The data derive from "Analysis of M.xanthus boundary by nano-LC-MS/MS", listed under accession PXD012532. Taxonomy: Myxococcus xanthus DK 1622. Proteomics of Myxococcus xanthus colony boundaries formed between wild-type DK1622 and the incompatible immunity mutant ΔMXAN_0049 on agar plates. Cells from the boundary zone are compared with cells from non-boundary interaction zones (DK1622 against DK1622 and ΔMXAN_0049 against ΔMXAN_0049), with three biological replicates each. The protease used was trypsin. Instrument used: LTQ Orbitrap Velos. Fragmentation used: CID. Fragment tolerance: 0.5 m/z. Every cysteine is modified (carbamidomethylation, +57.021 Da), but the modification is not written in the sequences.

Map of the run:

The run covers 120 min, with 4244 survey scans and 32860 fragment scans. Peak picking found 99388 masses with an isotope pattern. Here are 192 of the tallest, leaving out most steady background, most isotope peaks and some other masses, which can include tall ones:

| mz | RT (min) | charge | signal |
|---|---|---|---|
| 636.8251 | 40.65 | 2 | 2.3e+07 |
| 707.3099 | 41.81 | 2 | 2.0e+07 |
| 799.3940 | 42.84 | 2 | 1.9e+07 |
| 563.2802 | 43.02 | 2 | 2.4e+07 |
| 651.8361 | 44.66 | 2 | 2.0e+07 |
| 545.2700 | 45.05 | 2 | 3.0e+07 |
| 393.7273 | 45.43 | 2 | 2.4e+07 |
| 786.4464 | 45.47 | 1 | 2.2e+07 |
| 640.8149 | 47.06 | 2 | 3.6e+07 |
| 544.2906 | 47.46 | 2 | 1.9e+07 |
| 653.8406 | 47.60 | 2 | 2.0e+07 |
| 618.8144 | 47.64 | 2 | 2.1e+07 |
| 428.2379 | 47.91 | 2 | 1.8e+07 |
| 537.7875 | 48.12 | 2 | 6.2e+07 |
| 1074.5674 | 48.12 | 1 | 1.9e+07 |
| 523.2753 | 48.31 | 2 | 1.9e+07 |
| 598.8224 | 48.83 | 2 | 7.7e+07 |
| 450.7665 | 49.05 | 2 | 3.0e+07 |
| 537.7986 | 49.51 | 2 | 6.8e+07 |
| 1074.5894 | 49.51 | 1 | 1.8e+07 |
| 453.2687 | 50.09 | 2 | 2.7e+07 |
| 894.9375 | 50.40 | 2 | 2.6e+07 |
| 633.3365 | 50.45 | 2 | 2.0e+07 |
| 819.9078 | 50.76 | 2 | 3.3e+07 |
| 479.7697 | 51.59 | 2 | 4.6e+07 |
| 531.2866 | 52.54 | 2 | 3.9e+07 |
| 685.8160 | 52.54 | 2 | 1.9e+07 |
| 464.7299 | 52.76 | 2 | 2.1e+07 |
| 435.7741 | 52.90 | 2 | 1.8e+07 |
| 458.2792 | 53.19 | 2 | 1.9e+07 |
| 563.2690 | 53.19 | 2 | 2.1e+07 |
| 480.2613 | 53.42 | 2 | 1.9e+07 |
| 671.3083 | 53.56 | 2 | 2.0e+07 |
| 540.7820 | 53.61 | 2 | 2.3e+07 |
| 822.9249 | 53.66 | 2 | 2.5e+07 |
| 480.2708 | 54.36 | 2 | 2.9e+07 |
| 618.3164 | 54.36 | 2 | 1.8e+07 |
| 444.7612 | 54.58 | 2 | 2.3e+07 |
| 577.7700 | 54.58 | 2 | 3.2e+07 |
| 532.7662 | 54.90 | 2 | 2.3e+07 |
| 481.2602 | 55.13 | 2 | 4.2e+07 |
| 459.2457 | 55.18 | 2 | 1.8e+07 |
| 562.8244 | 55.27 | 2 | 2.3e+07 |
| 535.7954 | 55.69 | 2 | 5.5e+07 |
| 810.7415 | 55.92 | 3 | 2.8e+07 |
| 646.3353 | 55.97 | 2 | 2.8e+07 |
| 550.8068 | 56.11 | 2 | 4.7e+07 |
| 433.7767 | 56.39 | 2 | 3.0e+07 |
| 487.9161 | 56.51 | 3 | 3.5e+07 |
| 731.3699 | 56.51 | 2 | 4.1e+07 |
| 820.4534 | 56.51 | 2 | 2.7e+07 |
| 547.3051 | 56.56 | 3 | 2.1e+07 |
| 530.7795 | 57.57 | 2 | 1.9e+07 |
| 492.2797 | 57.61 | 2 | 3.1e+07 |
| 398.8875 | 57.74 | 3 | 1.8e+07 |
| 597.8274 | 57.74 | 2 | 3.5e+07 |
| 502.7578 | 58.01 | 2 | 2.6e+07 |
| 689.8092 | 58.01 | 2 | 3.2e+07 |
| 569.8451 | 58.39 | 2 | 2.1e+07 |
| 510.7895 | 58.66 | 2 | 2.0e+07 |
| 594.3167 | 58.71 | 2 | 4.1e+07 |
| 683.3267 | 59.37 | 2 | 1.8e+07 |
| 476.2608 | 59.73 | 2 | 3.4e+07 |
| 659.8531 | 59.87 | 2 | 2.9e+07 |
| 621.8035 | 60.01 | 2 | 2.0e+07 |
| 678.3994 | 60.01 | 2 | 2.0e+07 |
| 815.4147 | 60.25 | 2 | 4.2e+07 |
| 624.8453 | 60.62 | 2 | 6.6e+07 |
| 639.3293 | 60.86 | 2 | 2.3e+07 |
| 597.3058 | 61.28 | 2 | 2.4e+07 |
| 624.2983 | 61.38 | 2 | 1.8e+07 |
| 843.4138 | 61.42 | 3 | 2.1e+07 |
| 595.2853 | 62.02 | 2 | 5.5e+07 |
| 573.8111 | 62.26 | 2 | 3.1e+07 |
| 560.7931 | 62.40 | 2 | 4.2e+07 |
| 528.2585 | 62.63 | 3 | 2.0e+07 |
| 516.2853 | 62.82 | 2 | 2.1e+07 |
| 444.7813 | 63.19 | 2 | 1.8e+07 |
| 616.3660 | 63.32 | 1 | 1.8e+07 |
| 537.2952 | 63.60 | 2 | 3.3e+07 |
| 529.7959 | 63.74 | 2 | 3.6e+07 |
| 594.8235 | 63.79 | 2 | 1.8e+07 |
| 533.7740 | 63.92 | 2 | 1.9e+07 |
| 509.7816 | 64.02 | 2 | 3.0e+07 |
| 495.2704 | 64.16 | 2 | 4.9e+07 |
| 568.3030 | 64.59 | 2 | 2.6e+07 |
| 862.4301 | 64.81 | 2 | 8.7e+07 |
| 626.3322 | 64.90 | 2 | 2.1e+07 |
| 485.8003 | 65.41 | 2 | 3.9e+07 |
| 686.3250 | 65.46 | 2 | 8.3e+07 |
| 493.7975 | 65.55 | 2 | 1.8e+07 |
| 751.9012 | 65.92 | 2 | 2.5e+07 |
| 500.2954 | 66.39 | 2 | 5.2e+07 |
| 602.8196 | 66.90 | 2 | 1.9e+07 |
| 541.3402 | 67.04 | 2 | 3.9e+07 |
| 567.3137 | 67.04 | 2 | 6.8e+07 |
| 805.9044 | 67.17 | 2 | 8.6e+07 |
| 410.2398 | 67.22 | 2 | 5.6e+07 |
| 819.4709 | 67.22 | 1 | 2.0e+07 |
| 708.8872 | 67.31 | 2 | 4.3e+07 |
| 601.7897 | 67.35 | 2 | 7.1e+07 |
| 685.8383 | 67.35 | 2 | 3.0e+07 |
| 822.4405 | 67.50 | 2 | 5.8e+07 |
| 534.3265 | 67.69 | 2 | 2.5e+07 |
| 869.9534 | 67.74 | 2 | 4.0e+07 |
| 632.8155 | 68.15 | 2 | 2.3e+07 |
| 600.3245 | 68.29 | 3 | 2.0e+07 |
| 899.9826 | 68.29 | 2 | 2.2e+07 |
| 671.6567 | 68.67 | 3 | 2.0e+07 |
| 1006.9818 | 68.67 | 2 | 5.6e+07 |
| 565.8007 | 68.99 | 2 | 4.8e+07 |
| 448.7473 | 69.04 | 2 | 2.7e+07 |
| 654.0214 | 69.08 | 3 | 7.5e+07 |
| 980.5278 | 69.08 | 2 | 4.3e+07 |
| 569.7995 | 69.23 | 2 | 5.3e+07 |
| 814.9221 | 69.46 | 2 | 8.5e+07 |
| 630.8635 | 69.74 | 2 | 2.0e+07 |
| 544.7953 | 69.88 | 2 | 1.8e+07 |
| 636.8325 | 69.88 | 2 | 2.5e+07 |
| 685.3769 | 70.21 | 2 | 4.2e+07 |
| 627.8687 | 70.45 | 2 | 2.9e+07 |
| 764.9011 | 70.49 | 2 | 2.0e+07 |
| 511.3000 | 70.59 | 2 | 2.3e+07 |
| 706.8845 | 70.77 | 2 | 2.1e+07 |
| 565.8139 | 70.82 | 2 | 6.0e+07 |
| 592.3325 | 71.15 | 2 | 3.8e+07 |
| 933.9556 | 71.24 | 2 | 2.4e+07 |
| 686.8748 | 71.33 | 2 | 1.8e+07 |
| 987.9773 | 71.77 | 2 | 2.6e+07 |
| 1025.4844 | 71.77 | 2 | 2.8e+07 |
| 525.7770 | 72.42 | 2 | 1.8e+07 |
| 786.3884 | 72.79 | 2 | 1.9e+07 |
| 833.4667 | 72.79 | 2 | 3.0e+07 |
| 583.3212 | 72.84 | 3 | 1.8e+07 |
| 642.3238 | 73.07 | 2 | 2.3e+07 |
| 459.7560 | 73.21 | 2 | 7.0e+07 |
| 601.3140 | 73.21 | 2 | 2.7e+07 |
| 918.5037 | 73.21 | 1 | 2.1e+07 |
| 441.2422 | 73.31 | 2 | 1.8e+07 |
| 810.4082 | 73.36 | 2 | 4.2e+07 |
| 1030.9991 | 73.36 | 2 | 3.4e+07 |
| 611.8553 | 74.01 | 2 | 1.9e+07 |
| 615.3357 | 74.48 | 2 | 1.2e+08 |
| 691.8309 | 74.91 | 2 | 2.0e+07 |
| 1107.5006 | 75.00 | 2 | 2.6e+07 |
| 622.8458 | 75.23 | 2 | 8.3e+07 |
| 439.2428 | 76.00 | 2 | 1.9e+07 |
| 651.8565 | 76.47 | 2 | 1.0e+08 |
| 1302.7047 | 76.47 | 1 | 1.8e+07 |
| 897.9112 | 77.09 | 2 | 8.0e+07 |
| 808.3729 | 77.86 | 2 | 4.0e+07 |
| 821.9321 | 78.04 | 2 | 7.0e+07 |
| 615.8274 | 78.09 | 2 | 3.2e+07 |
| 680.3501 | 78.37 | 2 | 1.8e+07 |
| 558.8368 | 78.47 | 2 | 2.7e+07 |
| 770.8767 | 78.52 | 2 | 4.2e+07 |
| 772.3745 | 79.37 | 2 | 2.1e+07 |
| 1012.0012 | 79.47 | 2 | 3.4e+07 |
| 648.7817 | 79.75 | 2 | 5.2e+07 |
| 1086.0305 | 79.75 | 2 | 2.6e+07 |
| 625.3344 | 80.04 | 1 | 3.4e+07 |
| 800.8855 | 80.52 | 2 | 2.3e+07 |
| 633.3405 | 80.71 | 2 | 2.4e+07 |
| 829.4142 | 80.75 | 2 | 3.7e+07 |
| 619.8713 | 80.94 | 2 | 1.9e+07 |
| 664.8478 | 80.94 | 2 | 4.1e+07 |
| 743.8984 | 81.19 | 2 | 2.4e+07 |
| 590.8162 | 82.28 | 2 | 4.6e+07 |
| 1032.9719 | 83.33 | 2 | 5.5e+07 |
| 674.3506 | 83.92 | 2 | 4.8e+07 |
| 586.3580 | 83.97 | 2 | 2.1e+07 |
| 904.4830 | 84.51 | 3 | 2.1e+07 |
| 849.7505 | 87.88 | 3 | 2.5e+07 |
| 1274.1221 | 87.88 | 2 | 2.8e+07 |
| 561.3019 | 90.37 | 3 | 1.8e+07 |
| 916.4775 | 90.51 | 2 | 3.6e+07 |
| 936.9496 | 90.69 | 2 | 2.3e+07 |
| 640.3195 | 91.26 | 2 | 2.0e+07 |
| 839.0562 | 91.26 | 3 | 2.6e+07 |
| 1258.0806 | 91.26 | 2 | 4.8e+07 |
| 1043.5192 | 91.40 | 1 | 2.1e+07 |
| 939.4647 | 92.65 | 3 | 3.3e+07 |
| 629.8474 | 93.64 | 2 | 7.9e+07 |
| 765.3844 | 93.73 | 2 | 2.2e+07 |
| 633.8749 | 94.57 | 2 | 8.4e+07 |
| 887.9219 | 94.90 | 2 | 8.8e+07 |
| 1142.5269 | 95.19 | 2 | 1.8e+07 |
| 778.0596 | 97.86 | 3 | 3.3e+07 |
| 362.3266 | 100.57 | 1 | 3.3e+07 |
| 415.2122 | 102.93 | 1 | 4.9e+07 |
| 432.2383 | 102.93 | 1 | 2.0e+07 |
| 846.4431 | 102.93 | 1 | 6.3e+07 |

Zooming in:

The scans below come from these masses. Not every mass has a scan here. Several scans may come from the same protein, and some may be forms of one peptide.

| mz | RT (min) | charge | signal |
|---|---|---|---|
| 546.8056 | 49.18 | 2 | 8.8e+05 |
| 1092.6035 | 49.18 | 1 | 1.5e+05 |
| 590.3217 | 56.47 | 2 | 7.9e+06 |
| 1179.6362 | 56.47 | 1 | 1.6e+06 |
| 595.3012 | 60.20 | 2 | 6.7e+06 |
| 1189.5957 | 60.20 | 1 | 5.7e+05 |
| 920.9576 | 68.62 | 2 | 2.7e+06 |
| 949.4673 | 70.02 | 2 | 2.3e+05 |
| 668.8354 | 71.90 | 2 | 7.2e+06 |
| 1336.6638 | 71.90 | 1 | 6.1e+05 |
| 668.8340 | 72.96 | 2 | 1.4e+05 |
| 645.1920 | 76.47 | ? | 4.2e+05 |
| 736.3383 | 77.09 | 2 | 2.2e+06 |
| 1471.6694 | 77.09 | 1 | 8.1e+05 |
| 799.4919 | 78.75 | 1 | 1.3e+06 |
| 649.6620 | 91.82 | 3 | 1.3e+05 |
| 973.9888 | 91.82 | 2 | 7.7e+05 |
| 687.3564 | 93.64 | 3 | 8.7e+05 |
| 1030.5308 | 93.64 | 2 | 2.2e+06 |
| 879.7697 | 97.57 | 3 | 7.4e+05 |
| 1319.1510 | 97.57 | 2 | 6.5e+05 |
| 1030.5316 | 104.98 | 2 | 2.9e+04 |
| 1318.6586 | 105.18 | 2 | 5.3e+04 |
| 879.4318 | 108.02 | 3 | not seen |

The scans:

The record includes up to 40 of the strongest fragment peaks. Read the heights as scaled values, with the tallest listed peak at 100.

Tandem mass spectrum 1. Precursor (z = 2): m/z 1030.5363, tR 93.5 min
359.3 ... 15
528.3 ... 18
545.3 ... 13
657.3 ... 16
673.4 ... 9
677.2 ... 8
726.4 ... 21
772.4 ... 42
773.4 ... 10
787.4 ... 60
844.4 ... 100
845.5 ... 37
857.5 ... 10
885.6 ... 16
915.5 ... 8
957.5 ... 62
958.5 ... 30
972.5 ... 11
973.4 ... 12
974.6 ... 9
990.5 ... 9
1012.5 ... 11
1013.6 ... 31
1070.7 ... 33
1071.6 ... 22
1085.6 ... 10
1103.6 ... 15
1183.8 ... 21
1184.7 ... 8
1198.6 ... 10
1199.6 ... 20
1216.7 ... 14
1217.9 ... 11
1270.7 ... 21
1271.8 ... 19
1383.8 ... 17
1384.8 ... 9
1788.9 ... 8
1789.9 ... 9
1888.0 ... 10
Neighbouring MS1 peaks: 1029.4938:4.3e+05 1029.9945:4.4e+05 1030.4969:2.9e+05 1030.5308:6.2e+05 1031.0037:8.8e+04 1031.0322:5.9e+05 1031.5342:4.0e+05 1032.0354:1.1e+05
Top hit: LYGGNGDLSLLLGNQWSPR - almost certain, 99%
Ion assignments:
m/z 359.3: y3+
m/z 673.4: y5+
m/z 787.4: y6+
m/z 844.4: y7+
m/z 957.5: y8+
m/z 1070.7: y9+
m/z 1183.8: y10+
m/z 1270.7: y11+
m/z 1383.8: y12+
m/z 677.2: b7+
m/z 990.5: b10+
m/z 1103.6: b11+
m/z 1216.7: b12+
m/z 1788.9: b17+
m/z 528.3: y4-NH3+
m/z 772.4: b8-H2O+
m/z 972.5: b10-H2O+
m/z 973.4: b10-NH3+
m/z 1085.6: b11-H2O+
m/z 1198.6: b12-H2O+
m/z 1199.6: b12-NH3+
m/z 545.3: b6-NH3+ or y4+
m/z 845.5: y7+ 13C
m/z 958.5: y8+ 13C
m/z 974.6: b10-NH3+ 13C
m/z 1071.6: y9+ 13C
m/z 1184.7: y10+ 13C
m/z 1217.9: b12+ 13C
m/z 1271.8: y11+ 13C
m/z 1384.8: y12+ 13C
m/z 1789.9: b17+ 13C

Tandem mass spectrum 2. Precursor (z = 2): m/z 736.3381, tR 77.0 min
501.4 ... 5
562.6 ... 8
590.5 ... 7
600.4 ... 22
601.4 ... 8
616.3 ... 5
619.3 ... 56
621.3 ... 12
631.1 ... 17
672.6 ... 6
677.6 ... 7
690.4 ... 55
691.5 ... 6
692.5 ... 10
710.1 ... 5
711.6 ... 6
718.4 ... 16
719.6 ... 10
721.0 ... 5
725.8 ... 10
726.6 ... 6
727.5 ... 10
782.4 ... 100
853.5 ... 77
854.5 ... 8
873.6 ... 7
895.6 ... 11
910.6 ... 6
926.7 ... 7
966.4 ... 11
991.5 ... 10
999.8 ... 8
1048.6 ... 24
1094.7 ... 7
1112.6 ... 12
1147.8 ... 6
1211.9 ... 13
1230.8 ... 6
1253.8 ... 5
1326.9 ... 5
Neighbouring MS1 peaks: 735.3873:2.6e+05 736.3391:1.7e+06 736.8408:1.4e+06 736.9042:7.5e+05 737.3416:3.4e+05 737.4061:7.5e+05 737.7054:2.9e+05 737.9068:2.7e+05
Top hit: YDVQALYGGNGDLS - almost certain, 99%
Ion assignments:
m/z 562.6: y6+
m/z 619.3: y7+
m/z 782.4: y8+
m/z 895.6: y9+
m/z 966.4: y10+
m/z 1094.7: y11+
m/z 690.4: b6+
m/z 853.5: b7+
m/z 910.6: b8+
m/z 1253.8: b12+
m/z 672.6: b6-H2O+
m/z 727.5: p-H2O++
m/z 691.5: b6+ 13C
m/z 854.5: b7+ 13C

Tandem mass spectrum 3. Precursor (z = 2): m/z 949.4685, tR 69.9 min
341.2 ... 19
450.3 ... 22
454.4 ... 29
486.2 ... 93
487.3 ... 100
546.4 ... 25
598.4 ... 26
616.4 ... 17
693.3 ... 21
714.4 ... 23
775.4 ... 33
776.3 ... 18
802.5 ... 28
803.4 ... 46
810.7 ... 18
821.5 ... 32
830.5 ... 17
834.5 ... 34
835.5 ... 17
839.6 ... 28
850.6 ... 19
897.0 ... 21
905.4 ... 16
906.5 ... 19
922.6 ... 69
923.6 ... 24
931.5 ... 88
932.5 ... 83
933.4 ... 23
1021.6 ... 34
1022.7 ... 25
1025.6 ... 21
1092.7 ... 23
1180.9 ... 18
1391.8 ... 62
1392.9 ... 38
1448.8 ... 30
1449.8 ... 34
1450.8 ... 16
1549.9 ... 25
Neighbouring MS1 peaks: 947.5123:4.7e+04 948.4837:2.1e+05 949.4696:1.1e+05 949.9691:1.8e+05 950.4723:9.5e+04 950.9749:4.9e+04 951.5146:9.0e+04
Top hit: GYQTGPDSAVTQFTQVAK - almost certain, 99%
Ion assignments:
m/z 546.4: y5+
m/z 693.3: y6+
m/z 821.5: y7+
m/z 922.6: y8+
m/z 1021.6: y9+
m/z 1092.7: y10+
m/z 1391.8: y13+
m/z 1448.8: y14+
m/z 1549.9: y15+
m/z 775.4: y15++
m/z 839.6: y16++
m/z 450.3: b4+
m/z 830.5: y16-H2O++
m/z 923.6: y8+ 13C
m/z 1022.7: y9+ 13C
m/z 1392.9: y13+ 13C

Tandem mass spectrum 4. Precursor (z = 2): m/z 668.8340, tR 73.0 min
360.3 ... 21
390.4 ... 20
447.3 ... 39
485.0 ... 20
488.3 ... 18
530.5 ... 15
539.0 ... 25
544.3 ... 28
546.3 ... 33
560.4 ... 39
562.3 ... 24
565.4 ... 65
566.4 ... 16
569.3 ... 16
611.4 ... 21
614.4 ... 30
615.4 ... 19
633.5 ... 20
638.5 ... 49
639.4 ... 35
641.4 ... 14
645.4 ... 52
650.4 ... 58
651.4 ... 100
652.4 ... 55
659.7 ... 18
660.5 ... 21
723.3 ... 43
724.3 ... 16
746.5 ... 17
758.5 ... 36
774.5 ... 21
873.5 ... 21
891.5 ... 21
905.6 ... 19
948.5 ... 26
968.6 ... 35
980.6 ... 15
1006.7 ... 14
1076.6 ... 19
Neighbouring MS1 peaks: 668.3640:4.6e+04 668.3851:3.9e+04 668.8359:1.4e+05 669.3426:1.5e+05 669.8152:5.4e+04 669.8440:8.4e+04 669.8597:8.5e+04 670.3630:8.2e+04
Top hit: FLQDSWSIANR - about even, 60%
Ion assignments:
m/z 360.3: y3+
m/z 560.4: y5+
m/z 746.5: y6+
m/z 948.5: y8+
m/z 1076.6: y9+
m/z 539.0: y9++
m/z 659.7: p-H2O++

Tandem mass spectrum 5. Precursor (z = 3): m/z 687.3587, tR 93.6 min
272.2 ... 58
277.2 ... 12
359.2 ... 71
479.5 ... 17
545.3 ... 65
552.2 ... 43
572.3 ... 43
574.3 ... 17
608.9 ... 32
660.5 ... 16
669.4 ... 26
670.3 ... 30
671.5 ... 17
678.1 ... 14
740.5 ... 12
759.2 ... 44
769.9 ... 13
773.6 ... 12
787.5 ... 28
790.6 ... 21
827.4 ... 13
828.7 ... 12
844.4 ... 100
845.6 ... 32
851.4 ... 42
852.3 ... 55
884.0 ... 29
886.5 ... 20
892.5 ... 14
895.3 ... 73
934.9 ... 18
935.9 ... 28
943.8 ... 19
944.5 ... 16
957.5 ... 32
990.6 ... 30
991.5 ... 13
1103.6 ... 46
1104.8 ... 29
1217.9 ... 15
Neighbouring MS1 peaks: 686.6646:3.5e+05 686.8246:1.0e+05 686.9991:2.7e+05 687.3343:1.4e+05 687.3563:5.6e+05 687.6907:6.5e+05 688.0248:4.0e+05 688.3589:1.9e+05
The same neutral mass as scan 1, at another charge and at about the same time. Recurring here: that scan's b10+, b11+, y3+, y6+, y7+ and y8+.
Top hit: LYGGNGDLSLLLGNQWSPR - almost certain, 99%
Ion assignments:
m/z 272.2: y2+
m/z 359.2: y3+
m/z 545.3: y4+
m/z 787.5: y6+
m/z 844.4: y7+
m/z 957.5: y8+
m/z 479.5: y8++
m/z 892.5: y17++
m/z 277.2: b2+
m/z 990.6: b10+
m/z 1103.6: b11+
m/z 552.2: b11++
m/z 608.9: b12++
m/z 851.4: b16++
m/z 895.3: b17++
m/z 943.8: b18++
m/z 827.4: y7-NH3+
m/z 769.9: y14-NH3++ or y14-H2O++
m/z 845.6: y7+ 13C
m/z 991.5: b10+ 13C
m/z 1104.8: b11+ 13C

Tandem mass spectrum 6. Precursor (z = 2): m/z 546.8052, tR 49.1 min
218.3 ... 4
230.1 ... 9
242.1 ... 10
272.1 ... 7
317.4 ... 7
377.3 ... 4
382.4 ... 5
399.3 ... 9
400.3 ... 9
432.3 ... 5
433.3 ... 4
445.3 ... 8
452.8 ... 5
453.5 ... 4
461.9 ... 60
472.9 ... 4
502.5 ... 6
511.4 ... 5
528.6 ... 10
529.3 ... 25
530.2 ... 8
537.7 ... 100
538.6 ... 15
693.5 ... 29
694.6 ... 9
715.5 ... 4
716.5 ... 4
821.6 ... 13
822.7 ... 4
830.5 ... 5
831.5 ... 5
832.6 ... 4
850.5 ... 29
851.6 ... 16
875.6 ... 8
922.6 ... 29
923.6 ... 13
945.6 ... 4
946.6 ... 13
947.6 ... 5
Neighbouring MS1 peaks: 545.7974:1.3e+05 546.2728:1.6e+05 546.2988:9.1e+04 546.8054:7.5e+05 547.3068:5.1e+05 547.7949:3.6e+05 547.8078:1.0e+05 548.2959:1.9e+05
Relative to scan 3, the neutral mass is about 805.33 Da lighter. Recurring here: that scan's y6+, y7+ and y8+.
Top hit: AVTQFTQVAK - almost certain, 99%
Ion assignments:
m/z 218.3: y2+
m/z 317.4: y3+
m/z 445.3: y4+
m/z 693.5: y6+
m/z 821.6: y7+
m/z 922.6: y8+
m/z 461.9: y8++
m/z 511.4: y9++
m/z 272.1: b3+
m/z 875.6: b8+
m/z 946.6: b9+
m/z 452.8: y8-H2O++
m/z 529.3: b5-H2O+ or y5-NH3+
m/z 537.7: p-H2O++
m/z 694.6: y6+ 13C
m/z 822.7: y7+ 13C
m/z 923.6: y8+ 13C
m/z 947.6: b9+ 13C

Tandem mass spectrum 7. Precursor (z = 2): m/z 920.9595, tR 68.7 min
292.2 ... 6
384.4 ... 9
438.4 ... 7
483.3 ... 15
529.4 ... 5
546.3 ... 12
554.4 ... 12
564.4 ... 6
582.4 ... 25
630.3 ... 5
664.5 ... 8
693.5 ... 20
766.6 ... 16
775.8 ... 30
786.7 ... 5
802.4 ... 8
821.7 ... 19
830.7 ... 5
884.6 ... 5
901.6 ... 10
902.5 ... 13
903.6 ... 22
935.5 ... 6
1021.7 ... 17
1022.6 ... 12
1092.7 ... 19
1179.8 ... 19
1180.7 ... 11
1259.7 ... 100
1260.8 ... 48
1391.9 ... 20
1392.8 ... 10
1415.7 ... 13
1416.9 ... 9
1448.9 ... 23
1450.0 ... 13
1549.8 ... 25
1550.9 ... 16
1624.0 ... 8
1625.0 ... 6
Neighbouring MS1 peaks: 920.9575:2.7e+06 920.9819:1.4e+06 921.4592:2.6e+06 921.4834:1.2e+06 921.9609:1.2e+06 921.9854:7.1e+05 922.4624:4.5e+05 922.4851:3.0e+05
Against scan 3, the neutral mass is about 57.02 Da lighter. Recurring here: scan 3's y6+, y7+, y9+, y10+, y13+, y14+, y15+ and y15++.
Top hit: YQTGPDSAVTQFTQVAK - almost certain, 99%
Ion assignments:
m/z 546.3: y5+
m/z 693.5: y6+
m/z 821.7: y7+
m/z 1021.7: y9+
m/z 1092.7: y10+
m/z 1179.8: y11+
m/z 1391.9: y13+
m/z 1448.9: y14+
m/z 1549.8: y15+
m/z 775.8: y15++
m/z 292.2: b2+
m/z 1624.0: b15+
m/z 766.6: y15-H2O++
m/z 830.7: y16-H2O++
m/z 802.4: b8-H2O+
m/z 901.6: b9-H2O+
m/z 902.5: b9-NH3+
m/z 1022.6: y9+ 13C
m/z 1180.7: y11+ 13C
m/z 1392.8: y13+ 13C
m/z 1450.0: y14+ 13C
m/z 1550.9: y15+ 13C
m/z 1625.0: b15+ 13C

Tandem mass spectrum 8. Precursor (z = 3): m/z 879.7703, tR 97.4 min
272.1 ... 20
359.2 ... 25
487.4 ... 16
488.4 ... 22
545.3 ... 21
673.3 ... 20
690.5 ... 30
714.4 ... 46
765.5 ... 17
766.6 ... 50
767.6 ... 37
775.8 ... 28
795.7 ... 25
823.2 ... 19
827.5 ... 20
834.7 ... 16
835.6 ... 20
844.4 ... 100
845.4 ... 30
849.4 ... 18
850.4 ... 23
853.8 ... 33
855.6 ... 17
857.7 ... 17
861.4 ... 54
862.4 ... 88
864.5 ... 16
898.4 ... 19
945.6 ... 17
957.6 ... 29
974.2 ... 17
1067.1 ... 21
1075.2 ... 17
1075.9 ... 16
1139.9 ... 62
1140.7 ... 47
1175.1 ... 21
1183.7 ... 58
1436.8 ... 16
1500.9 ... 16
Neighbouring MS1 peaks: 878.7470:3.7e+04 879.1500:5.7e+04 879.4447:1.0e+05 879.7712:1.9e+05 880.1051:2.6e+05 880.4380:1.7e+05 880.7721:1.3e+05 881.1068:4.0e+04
Top hit: YDVQALYGGN(deam)GDLSLLLGNQWSPR - about even, 50%; else YDVQALYGGNGDLSLLLGNQWSPR selected as M+1 - less likely, 10%
Either deamidation, or the instrument picked a heavier isotope.
Ion assignments (best match):
m/z 272.1: y2+
m/z 359.2: y3+
m/z 545.3: y4+
m/z 844.4: y7+
m/z 957.6: y8+
m/z 1183.7: y10+
m/z 864.5: y16++
m/z 690.5: b6+
m/z 1139.9: b21++
m/z 855.6: y16-H2O++
m/z 673.3: y5+ or b6-NH3+
m/z 974.2: b19-H2O++ or y18++
m/z 845.4: y7+ 13C

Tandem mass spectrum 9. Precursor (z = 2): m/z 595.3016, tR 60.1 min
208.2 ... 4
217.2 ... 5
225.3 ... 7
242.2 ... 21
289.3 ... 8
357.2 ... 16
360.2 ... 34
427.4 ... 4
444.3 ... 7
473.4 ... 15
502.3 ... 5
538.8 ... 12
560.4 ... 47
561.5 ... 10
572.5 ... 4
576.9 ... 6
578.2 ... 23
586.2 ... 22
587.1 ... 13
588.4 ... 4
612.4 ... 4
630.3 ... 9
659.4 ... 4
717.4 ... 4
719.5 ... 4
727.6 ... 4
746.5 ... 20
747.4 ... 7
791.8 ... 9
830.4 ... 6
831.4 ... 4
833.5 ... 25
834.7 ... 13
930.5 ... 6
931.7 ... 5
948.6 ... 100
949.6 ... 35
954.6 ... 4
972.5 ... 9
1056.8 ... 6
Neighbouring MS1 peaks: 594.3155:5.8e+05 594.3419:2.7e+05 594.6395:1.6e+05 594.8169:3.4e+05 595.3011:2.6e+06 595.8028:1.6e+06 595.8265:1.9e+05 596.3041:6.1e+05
Top hit: LQDSWSIANR - almost certain, 99%
Ion assignments:
m/z 289.3: y2+
m/z 360.2: y3+
m/z 473.4: y4+
m/z 560.4: y5+
m/z 746.5: y6+
m/z 833.5: y7+
m/z 948.6: y8+
m/z 538.8: y9++
m/z 242.2: b2+
m/z 357.2: b3+
m/z 444.3: b4+
m/z 630.3: b5+
m/z 717.4: b6+
m/z 830.4: b7+
m/z 930.5: y8-H2O+
m/z 225.3: b2-NH3+
m/z 612.4: b5-H2O+
m/z 586.2: p-H2O++
m/z 561.5: y5+ 13C
m/z 747.4: y6+ 13C
m/z 834.7: y7+ 13C
m/z 931.7: y8-H2O+ 13C
m/z 949.6: y8+ 13C

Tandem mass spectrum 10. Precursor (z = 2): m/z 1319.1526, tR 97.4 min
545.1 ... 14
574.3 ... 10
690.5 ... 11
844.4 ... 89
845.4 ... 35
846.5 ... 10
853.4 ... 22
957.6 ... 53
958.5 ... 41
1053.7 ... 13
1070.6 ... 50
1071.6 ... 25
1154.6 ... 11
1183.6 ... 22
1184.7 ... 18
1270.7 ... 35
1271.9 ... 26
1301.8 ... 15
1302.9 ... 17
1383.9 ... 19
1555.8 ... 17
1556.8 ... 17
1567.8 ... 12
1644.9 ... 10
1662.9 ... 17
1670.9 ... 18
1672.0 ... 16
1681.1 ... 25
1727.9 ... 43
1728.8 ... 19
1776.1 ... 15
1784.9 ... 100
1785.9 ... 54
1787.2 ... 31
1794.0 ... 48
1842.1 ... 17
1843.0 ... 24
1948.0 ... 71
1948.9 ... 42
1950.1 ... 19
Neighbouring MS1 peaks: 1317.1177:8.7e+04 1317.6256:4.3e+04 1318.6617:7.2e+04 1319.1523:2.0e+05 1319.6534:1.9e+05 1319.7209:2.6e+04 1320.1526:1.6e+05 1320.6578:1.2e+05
Relative to scan 1, this peptide measures about 577.23 Da heavier. The peaks in common include scan 1's y7+, y8+, y9+, y10+, y11+ and y12+. Moved by the same mass: that scan's b10+ to 1567.8 (b15+ here), b11+ to 1681.1 (b16+ here), b12+ to 1794.0 (b17+ here).
Top hit: YDVQALYGGN(deam)GDLSLLLGNQWSPR - highly likely, 90%
Ion assignments:
m/z 545.1: y4+
m/z 844.4: y7+
m/z 957.6: y8+
m/z 1070.6: y9+
m/z 1183.6: y10+
m/z 1270.7: y11+
m/z 1383.9: y12+
m/z 1555.8: y14+
m/z 1670.9: y15+
m/z 1727.9: y16+
m/z 1784.9: y17+
m/z 1948.0: y18+
m/z 690.5: b6+
m/z 853.4: b7+
m/z 1567.8: b15+
m/z 1681.1: b16+
m/z 1794.0: b17+
m/z 1662.9: b16-H2O+
m/z 845.4: y7+ 13C
m/z 958.5: y8+ 13C
m/z 1071.6: y9+ 13C
m/z 1184.7: y10+ 13C
m/z 1271.9: y11+ 13C
m/z 1556.8: y14+ 13C
m/z 1672.0: y15+ 13C
m/z 1728.8: y16+ 13C
m/z 1785.9: y17+ 13C
m/z 1948.9: y18+ 13C

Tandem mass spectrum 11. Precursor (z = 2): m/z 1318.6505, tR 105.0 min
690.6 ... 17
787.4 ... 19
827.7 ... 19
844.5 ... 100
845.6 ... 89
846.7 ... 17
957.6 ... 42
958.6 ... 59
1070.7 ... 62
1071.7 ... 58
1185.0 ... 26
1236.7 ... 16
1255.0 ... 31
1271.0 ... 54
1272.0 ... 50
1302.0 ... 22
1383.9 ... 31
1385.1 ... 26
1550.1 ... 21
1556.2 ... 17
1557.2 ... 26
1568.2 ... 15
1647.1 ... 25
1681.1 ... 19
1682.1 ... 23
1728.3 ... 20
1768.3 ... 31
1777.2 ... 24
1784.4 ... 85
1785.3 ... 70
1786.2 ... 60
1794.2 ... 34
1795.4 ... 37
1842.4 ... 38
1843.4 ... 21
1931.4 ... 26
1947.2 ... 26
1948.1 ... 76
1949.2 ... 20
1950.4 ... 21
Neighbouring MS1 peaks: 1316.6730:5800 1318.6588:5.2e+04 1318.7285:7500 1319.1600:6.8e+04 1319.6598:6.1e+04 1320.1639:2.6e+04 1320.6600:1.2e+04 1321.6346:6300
Compared with scan 10, this peptide measures about 1.00 Da lighter. Shared peaks include that scan's b6+, y7+, y8+, y9+, y11+ and y12+.
Top hit: YDVQALYGGNGDLSLLLGNQWSPR - highly likely, 90%
Ion assignments:
m/z 787.4: y6+
m/z 844.5: y7+
m/z 957.6: y8+
m/z 1070.7: y9+
m/z 1271.0: y11+
m/z 1383.9: y12+
m/z 1947.2: y18+
m/z 690.6: b6+
m/z 1272.0: y11+ 13C
m/z 1385.1: y12+ 13C

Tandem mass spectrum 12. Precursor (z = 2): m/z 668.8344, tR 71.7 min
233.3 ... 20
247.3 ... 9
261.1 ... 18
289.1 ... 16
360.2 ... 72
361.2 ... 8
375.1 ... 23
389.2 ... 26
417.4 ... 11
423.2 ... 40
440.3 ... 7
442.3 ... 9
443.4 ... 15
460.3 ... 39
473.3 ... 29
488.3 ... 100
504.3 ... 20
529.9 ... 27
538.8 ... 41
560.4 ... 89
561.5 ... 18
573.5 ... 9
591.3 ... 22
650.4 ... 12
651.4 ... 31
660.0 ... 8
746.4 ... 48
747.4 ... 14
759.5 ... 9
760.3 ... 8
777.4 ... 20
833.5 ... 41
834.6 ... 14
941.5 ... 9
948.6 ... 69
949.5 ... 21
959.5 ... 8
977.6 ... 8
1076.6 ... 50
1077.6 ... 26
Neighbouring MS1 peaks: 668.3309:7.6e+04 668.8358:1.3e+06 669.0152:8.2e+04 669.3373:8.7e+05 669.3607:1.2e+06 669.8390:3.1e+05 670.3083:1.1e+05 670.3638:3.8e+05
Compared with scan 9, this peptide measures about 147.07 Da heavier. Recurring here: that scan's y2+, y3+, y4+, y5+, y6+, y7+, y8+ and y9++. Shifted by that mass: that scan's b2+ to 389.2 (b3+ here), b3+ to 504.3 (b4+ here), b4+ to 591.3 (b5+ here), b5+ to 777.4 (b6+ here), b7+ to 977.6 (b8+ here).
Top hit: FLQDSWSIANR - almost certain, 99%
Ion assignments:
m/z 289.1: y2+
m/z 360.2: y3+
m/z 473.3: y4+
m/z 560.4: y5+
m/z 746.4: y6+
m/z 833.5: y7+
m/z 417.4: y7++
m/z 948.6: y8+
m/z 1076.6: y9+
m/z 538.8: y9++
m/z 261.1: b2+
m/z 389.2: b3+
m/z 504.3: b4+
m/z 591.3: b5+
m/z 777.4: b6+
m/z 977.6: b8+
m/z 529.9: y9-H2O++
m/z 759.5: b6-H2O+
m/z 959.5: b8-H2O+
m/z 233.3: a2+
m/z 660.0: p-H2O++
m/z 561.5: y5+ 13C
m/z 747.4: y6+ 13C
m/z 834.6: y7+ 13C
m/z 949.5: y8+ 13C
m/z 1077.6: y9+ 13C

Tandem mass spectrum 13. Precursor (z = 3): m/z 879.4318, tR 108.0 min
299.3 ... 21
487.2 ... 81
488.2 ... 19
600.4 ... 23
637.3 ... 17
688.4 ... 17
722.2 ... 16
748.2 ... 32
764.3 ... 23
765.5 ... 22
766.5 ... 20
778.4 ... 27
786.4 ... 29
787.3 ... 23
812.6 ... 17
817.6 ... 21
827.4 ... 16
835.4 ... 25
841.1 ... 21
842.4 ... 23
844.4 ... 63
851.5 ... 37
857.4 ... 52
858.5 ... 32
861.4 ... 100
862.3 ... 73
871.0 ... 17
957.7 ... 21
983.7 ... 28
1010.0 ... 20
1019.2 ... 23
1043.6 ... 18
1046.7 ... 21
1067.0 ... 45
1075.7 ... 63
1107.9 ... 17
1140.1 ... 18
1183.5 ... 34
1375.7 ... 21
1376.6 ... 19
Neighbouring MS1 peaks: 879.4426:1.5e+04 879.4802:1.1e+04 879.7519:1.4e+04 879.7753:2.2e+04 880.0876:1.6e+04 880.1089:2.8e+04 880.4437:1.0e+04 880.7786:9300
Top hit: YDVQALYGGNGDLSLLLGNQWSPR - highly likely, 90%
Ion assignments:
m/z 844.4: y7+
m/z 957.7: y8+
m/z 778.4: y14++
m/z 1046.7: b20++
m/z 827.4: y7-NH3+
m/z 835.4: y15++ or b7-H2O+
m/z 1183.5: y10+ or b22++

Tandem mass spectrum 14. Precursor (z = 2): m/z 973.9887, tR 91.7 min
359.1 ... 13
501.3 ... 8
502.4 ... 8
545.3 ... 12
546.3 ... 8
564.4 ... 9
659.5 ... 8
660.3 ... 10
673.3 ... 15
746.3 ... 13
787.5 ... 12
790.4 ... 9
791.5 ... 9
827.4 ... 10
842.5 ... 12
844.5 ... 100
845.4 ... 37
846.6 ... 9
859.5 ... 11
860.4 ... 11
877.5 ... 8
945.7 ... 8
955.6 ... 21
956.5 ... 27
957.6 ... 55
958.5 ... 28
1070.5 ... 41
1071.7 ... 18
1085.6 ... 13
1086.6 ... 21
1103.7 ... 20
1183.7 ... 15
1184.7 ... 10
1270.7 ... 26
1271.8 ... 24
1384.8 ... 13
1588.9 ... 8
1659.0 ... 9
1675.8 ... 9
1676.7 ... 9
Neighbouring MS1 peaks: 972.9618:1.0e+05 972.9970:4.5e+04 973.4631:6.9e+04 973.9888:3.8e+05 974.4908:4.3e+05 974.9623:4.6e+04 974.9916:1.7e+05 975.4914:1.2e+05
Relative to scan 5, this peptide measures about 113.09 Da lighter. Recurring here: scan 5's y3+, y4+, y6+, y7+ and y8+. Shifted by that mass: scan 5's b10+ to 877.5 (b9+ here).
Top hit: YGGNGDLSLLLGNQWSPR - almost certain, 99%
Ion assignments:
m/z 359.1: y3+
m/z 545.3: y4+
m/z 673.3: y5+
m/z 787.5: y6+
m/z 844.5: y7+
m/z 957.6: y8+
m/z 1070.5: y9+
m/z 1183.7: y10+
m/z 1270.7: y11+
m/z 564.4: b6+
m/z 877.5: b9+
m/z 1103.7: b11+
m/z 1588.9: b15+
m/z 1675.8: b16+
m/z 827.4: y7-NH3+
m/z 660.3: b7-NH3+
m/z 746.3: b8-H2O+
m/z 859.5: b9-H2O+
m/z 860.4: b9-NH3+
m/z 1085.6: b11-H2O+
m/z 1086.6: b11-NH3+
m/z 1384.8: b14-H2O+
m/z 845.4: y7+ 13C
m/z 958.5: y8+ 13C
m/z 1071.7: y9+ 13C
m/z 1184.7: y10+ 13C
m/z 1271.8: y11+ 13C
m/z 1676.7: b16+ 13C

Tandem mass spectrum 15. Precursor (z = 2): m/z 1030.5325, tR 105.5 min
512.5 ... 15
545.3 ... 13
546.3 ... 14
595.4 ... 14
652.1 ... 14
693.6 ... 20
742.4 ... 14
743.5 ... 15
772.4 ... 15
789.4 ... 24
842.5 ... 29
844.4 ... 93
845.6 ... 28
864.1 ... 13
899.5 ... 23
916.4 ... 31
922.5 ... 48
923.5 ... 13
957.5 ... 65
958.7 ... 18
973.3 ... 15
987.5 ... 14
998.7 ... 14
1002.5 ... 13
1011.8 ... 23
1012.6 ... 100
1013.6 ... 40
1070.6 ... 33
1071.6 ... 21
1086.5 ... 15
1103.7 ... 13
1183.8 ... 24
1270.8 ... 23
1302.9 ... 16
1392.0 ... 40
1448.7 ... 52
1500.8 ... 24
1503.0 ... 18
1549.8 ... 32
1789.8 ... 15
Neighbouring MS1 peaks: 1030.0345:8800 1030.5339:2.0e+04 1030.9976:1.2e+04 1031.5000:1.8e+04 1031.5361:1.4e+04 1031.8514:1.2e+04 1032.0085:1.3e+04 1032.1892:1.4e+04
The same neutral mass as scan 5, at another charge, but 12 min later. The peaks in common include that scan's b11+, y7+ and y8+.
Top hit: LYGGNGDLSLLLGNQWSPR - highly likely, 90%
Ion assignments:
m/z 844.4: y7+
m/z 957.5: y8+
m/z 1070.6: y9+
m/z 1183.8: y10+
m/z 1270.8: y11+
m/z 864.1: y16++
m/z 1103.7: b11+
m/z 772.4: b8-H2O+
m/z 1086.5: b11-NH3+
m/z 545.3: y4+ or b6-NH3+
m/z 845.6: y7+ 13C
m/z 958.7: y8+ 13C
m/z 1071.6: y9+ 13C

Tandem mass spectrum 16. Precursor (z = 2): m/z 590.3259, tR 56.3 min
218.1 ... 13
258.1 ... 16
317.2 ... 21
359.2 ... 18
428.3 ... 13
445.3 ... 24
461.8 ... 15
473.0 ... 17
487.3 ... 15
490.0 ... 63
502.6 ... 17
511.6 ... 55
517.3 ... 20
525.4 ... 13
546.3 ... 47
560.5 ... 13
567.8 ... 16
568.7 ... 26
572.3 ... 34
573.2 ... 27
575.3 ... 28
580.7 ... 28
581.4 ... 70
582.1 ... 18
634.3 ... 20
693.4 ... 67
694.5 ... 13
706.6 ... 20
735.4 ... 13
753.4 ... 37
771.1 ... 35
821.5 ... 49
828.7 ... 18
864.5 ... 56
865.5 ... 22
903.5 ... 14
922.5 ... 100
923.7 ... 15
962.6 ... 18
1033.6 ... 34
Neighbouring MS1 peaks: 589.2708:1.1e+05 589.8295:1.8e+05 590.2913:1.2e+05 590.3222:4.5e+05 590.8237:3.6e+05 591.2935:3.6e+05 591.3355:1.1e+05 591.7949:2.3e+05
Compared with scan 6, this peptide measures about 87.04 Da heavier. Shared peaks include that scan's y2+, y3+, y4+, y6+, y7+, y8+, y8++ and y9++. Moved by the same mass: that scan's b3+ to 359.2 (b4+ here), b8+ to 962.6 (b9+ here), b9+ to 1033.6 (b10+ here).
Top hit: SAVTQFTQVAK - almost certain, 99%
Ion assignments:
m/z 218.1: y2+
m/z 317.2: y3+
m/z 445.3: y4+
m/z 546.3: y5+
m/z 693.4: y6+
m/z 821.5: y7+
m/z 922.5: y8+
m/z 461.8: y8++
m/z 511.6: y9++
m/z 258.1: b3+
m/z 359.2: b4+
m/z 487.3: b5+
m/z 634.3: b6+
m/z 735.4: b7+
m/z 962.6: b9+
m/z 1033.6: b10+
m/z 428.3: y4-NH3+
m/z 581.4: p-H2O++
m/z 694.5: y6+ 13C
m/z 923.7: y8+ 13C

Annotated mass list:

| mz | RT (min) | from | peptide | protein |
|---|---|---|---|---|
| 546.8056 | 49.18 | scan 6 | AVTQFTQVAK | oar |
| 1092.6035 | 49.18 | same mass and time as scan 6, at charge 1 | AVTQFTQVAK | oar |
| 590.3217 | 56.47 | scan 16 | SAVTQFTQVAK | oar |
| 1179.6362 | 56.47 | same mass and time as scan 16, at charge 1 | SAVTQFTQVAK | oar |
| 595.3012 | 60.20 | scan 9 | LQDSWSIANR | oar |
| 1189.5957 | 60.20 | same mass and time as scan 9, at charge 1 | LQDSWSIANR | oar |
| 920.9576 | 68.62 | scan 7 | YQTGPDSAVTQFTQVAK | oar |
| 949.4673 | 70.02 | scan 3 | GYQTGPDSAVTQFTQVAK | oar |
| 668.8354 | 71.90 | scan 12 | FLQDSWSIANR | oar |
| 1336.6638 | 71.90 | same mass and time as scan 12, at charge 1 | FLQDSWSIANR | oar |
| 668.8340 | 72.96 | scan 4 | FLQDSWSIANR (uncertain) | oar, if the peptide is right |
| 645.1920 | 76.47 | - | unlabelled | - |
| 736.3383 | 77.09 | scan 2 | YDVQALYGGNGDLS | oar |
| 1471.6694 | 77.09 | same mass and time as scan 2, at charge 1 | YDVQALYGGNGDLS | oar |
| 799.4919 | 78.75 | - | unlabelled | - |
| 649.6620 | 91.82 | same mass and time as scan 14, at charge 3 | YGGNGDLSLLLGNQWSPR | oar |
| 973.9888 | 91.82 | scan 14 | YGGNGDLSLLLGNQWSPR | oar |
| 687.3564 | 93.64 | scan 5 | LYGGNGDLSLLLGNQWSPR | oar |
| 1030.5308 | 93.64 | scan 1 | LYGGNGDLSLLLGNQWSPR | oar |
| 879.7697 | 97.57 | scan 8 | YDVQALYGGN(deam)GDLSLLLGNQWSPR (only a guess) | oar, if the peptide is right |
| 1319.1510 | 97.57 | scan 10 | YDVQALYGGN(deam)GDLSLLLGNQWSPR | oar |
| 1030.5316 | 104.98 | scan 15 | LYGGNGDLSLLLGNQWSPR | oar |
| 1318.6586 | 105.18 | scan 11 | YDVQALYGGNGDLSLLLGNQWSPR | oar |
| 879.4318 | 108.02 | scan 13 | YDVQALYGGNGDLSLLLGNQWSPR | oar |

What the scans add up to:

- Scans 1, 2, 3, 5, 6, 7, 9, 10, 11, 12, 13, 14, 15 and 16: 10 peptides of TonB-dependent transporter Oar (oar, P38370). These scans cover residues 588-605, 614-624 and 633-656 of its 1061 residues. Scans 4 and 8 may belong here too.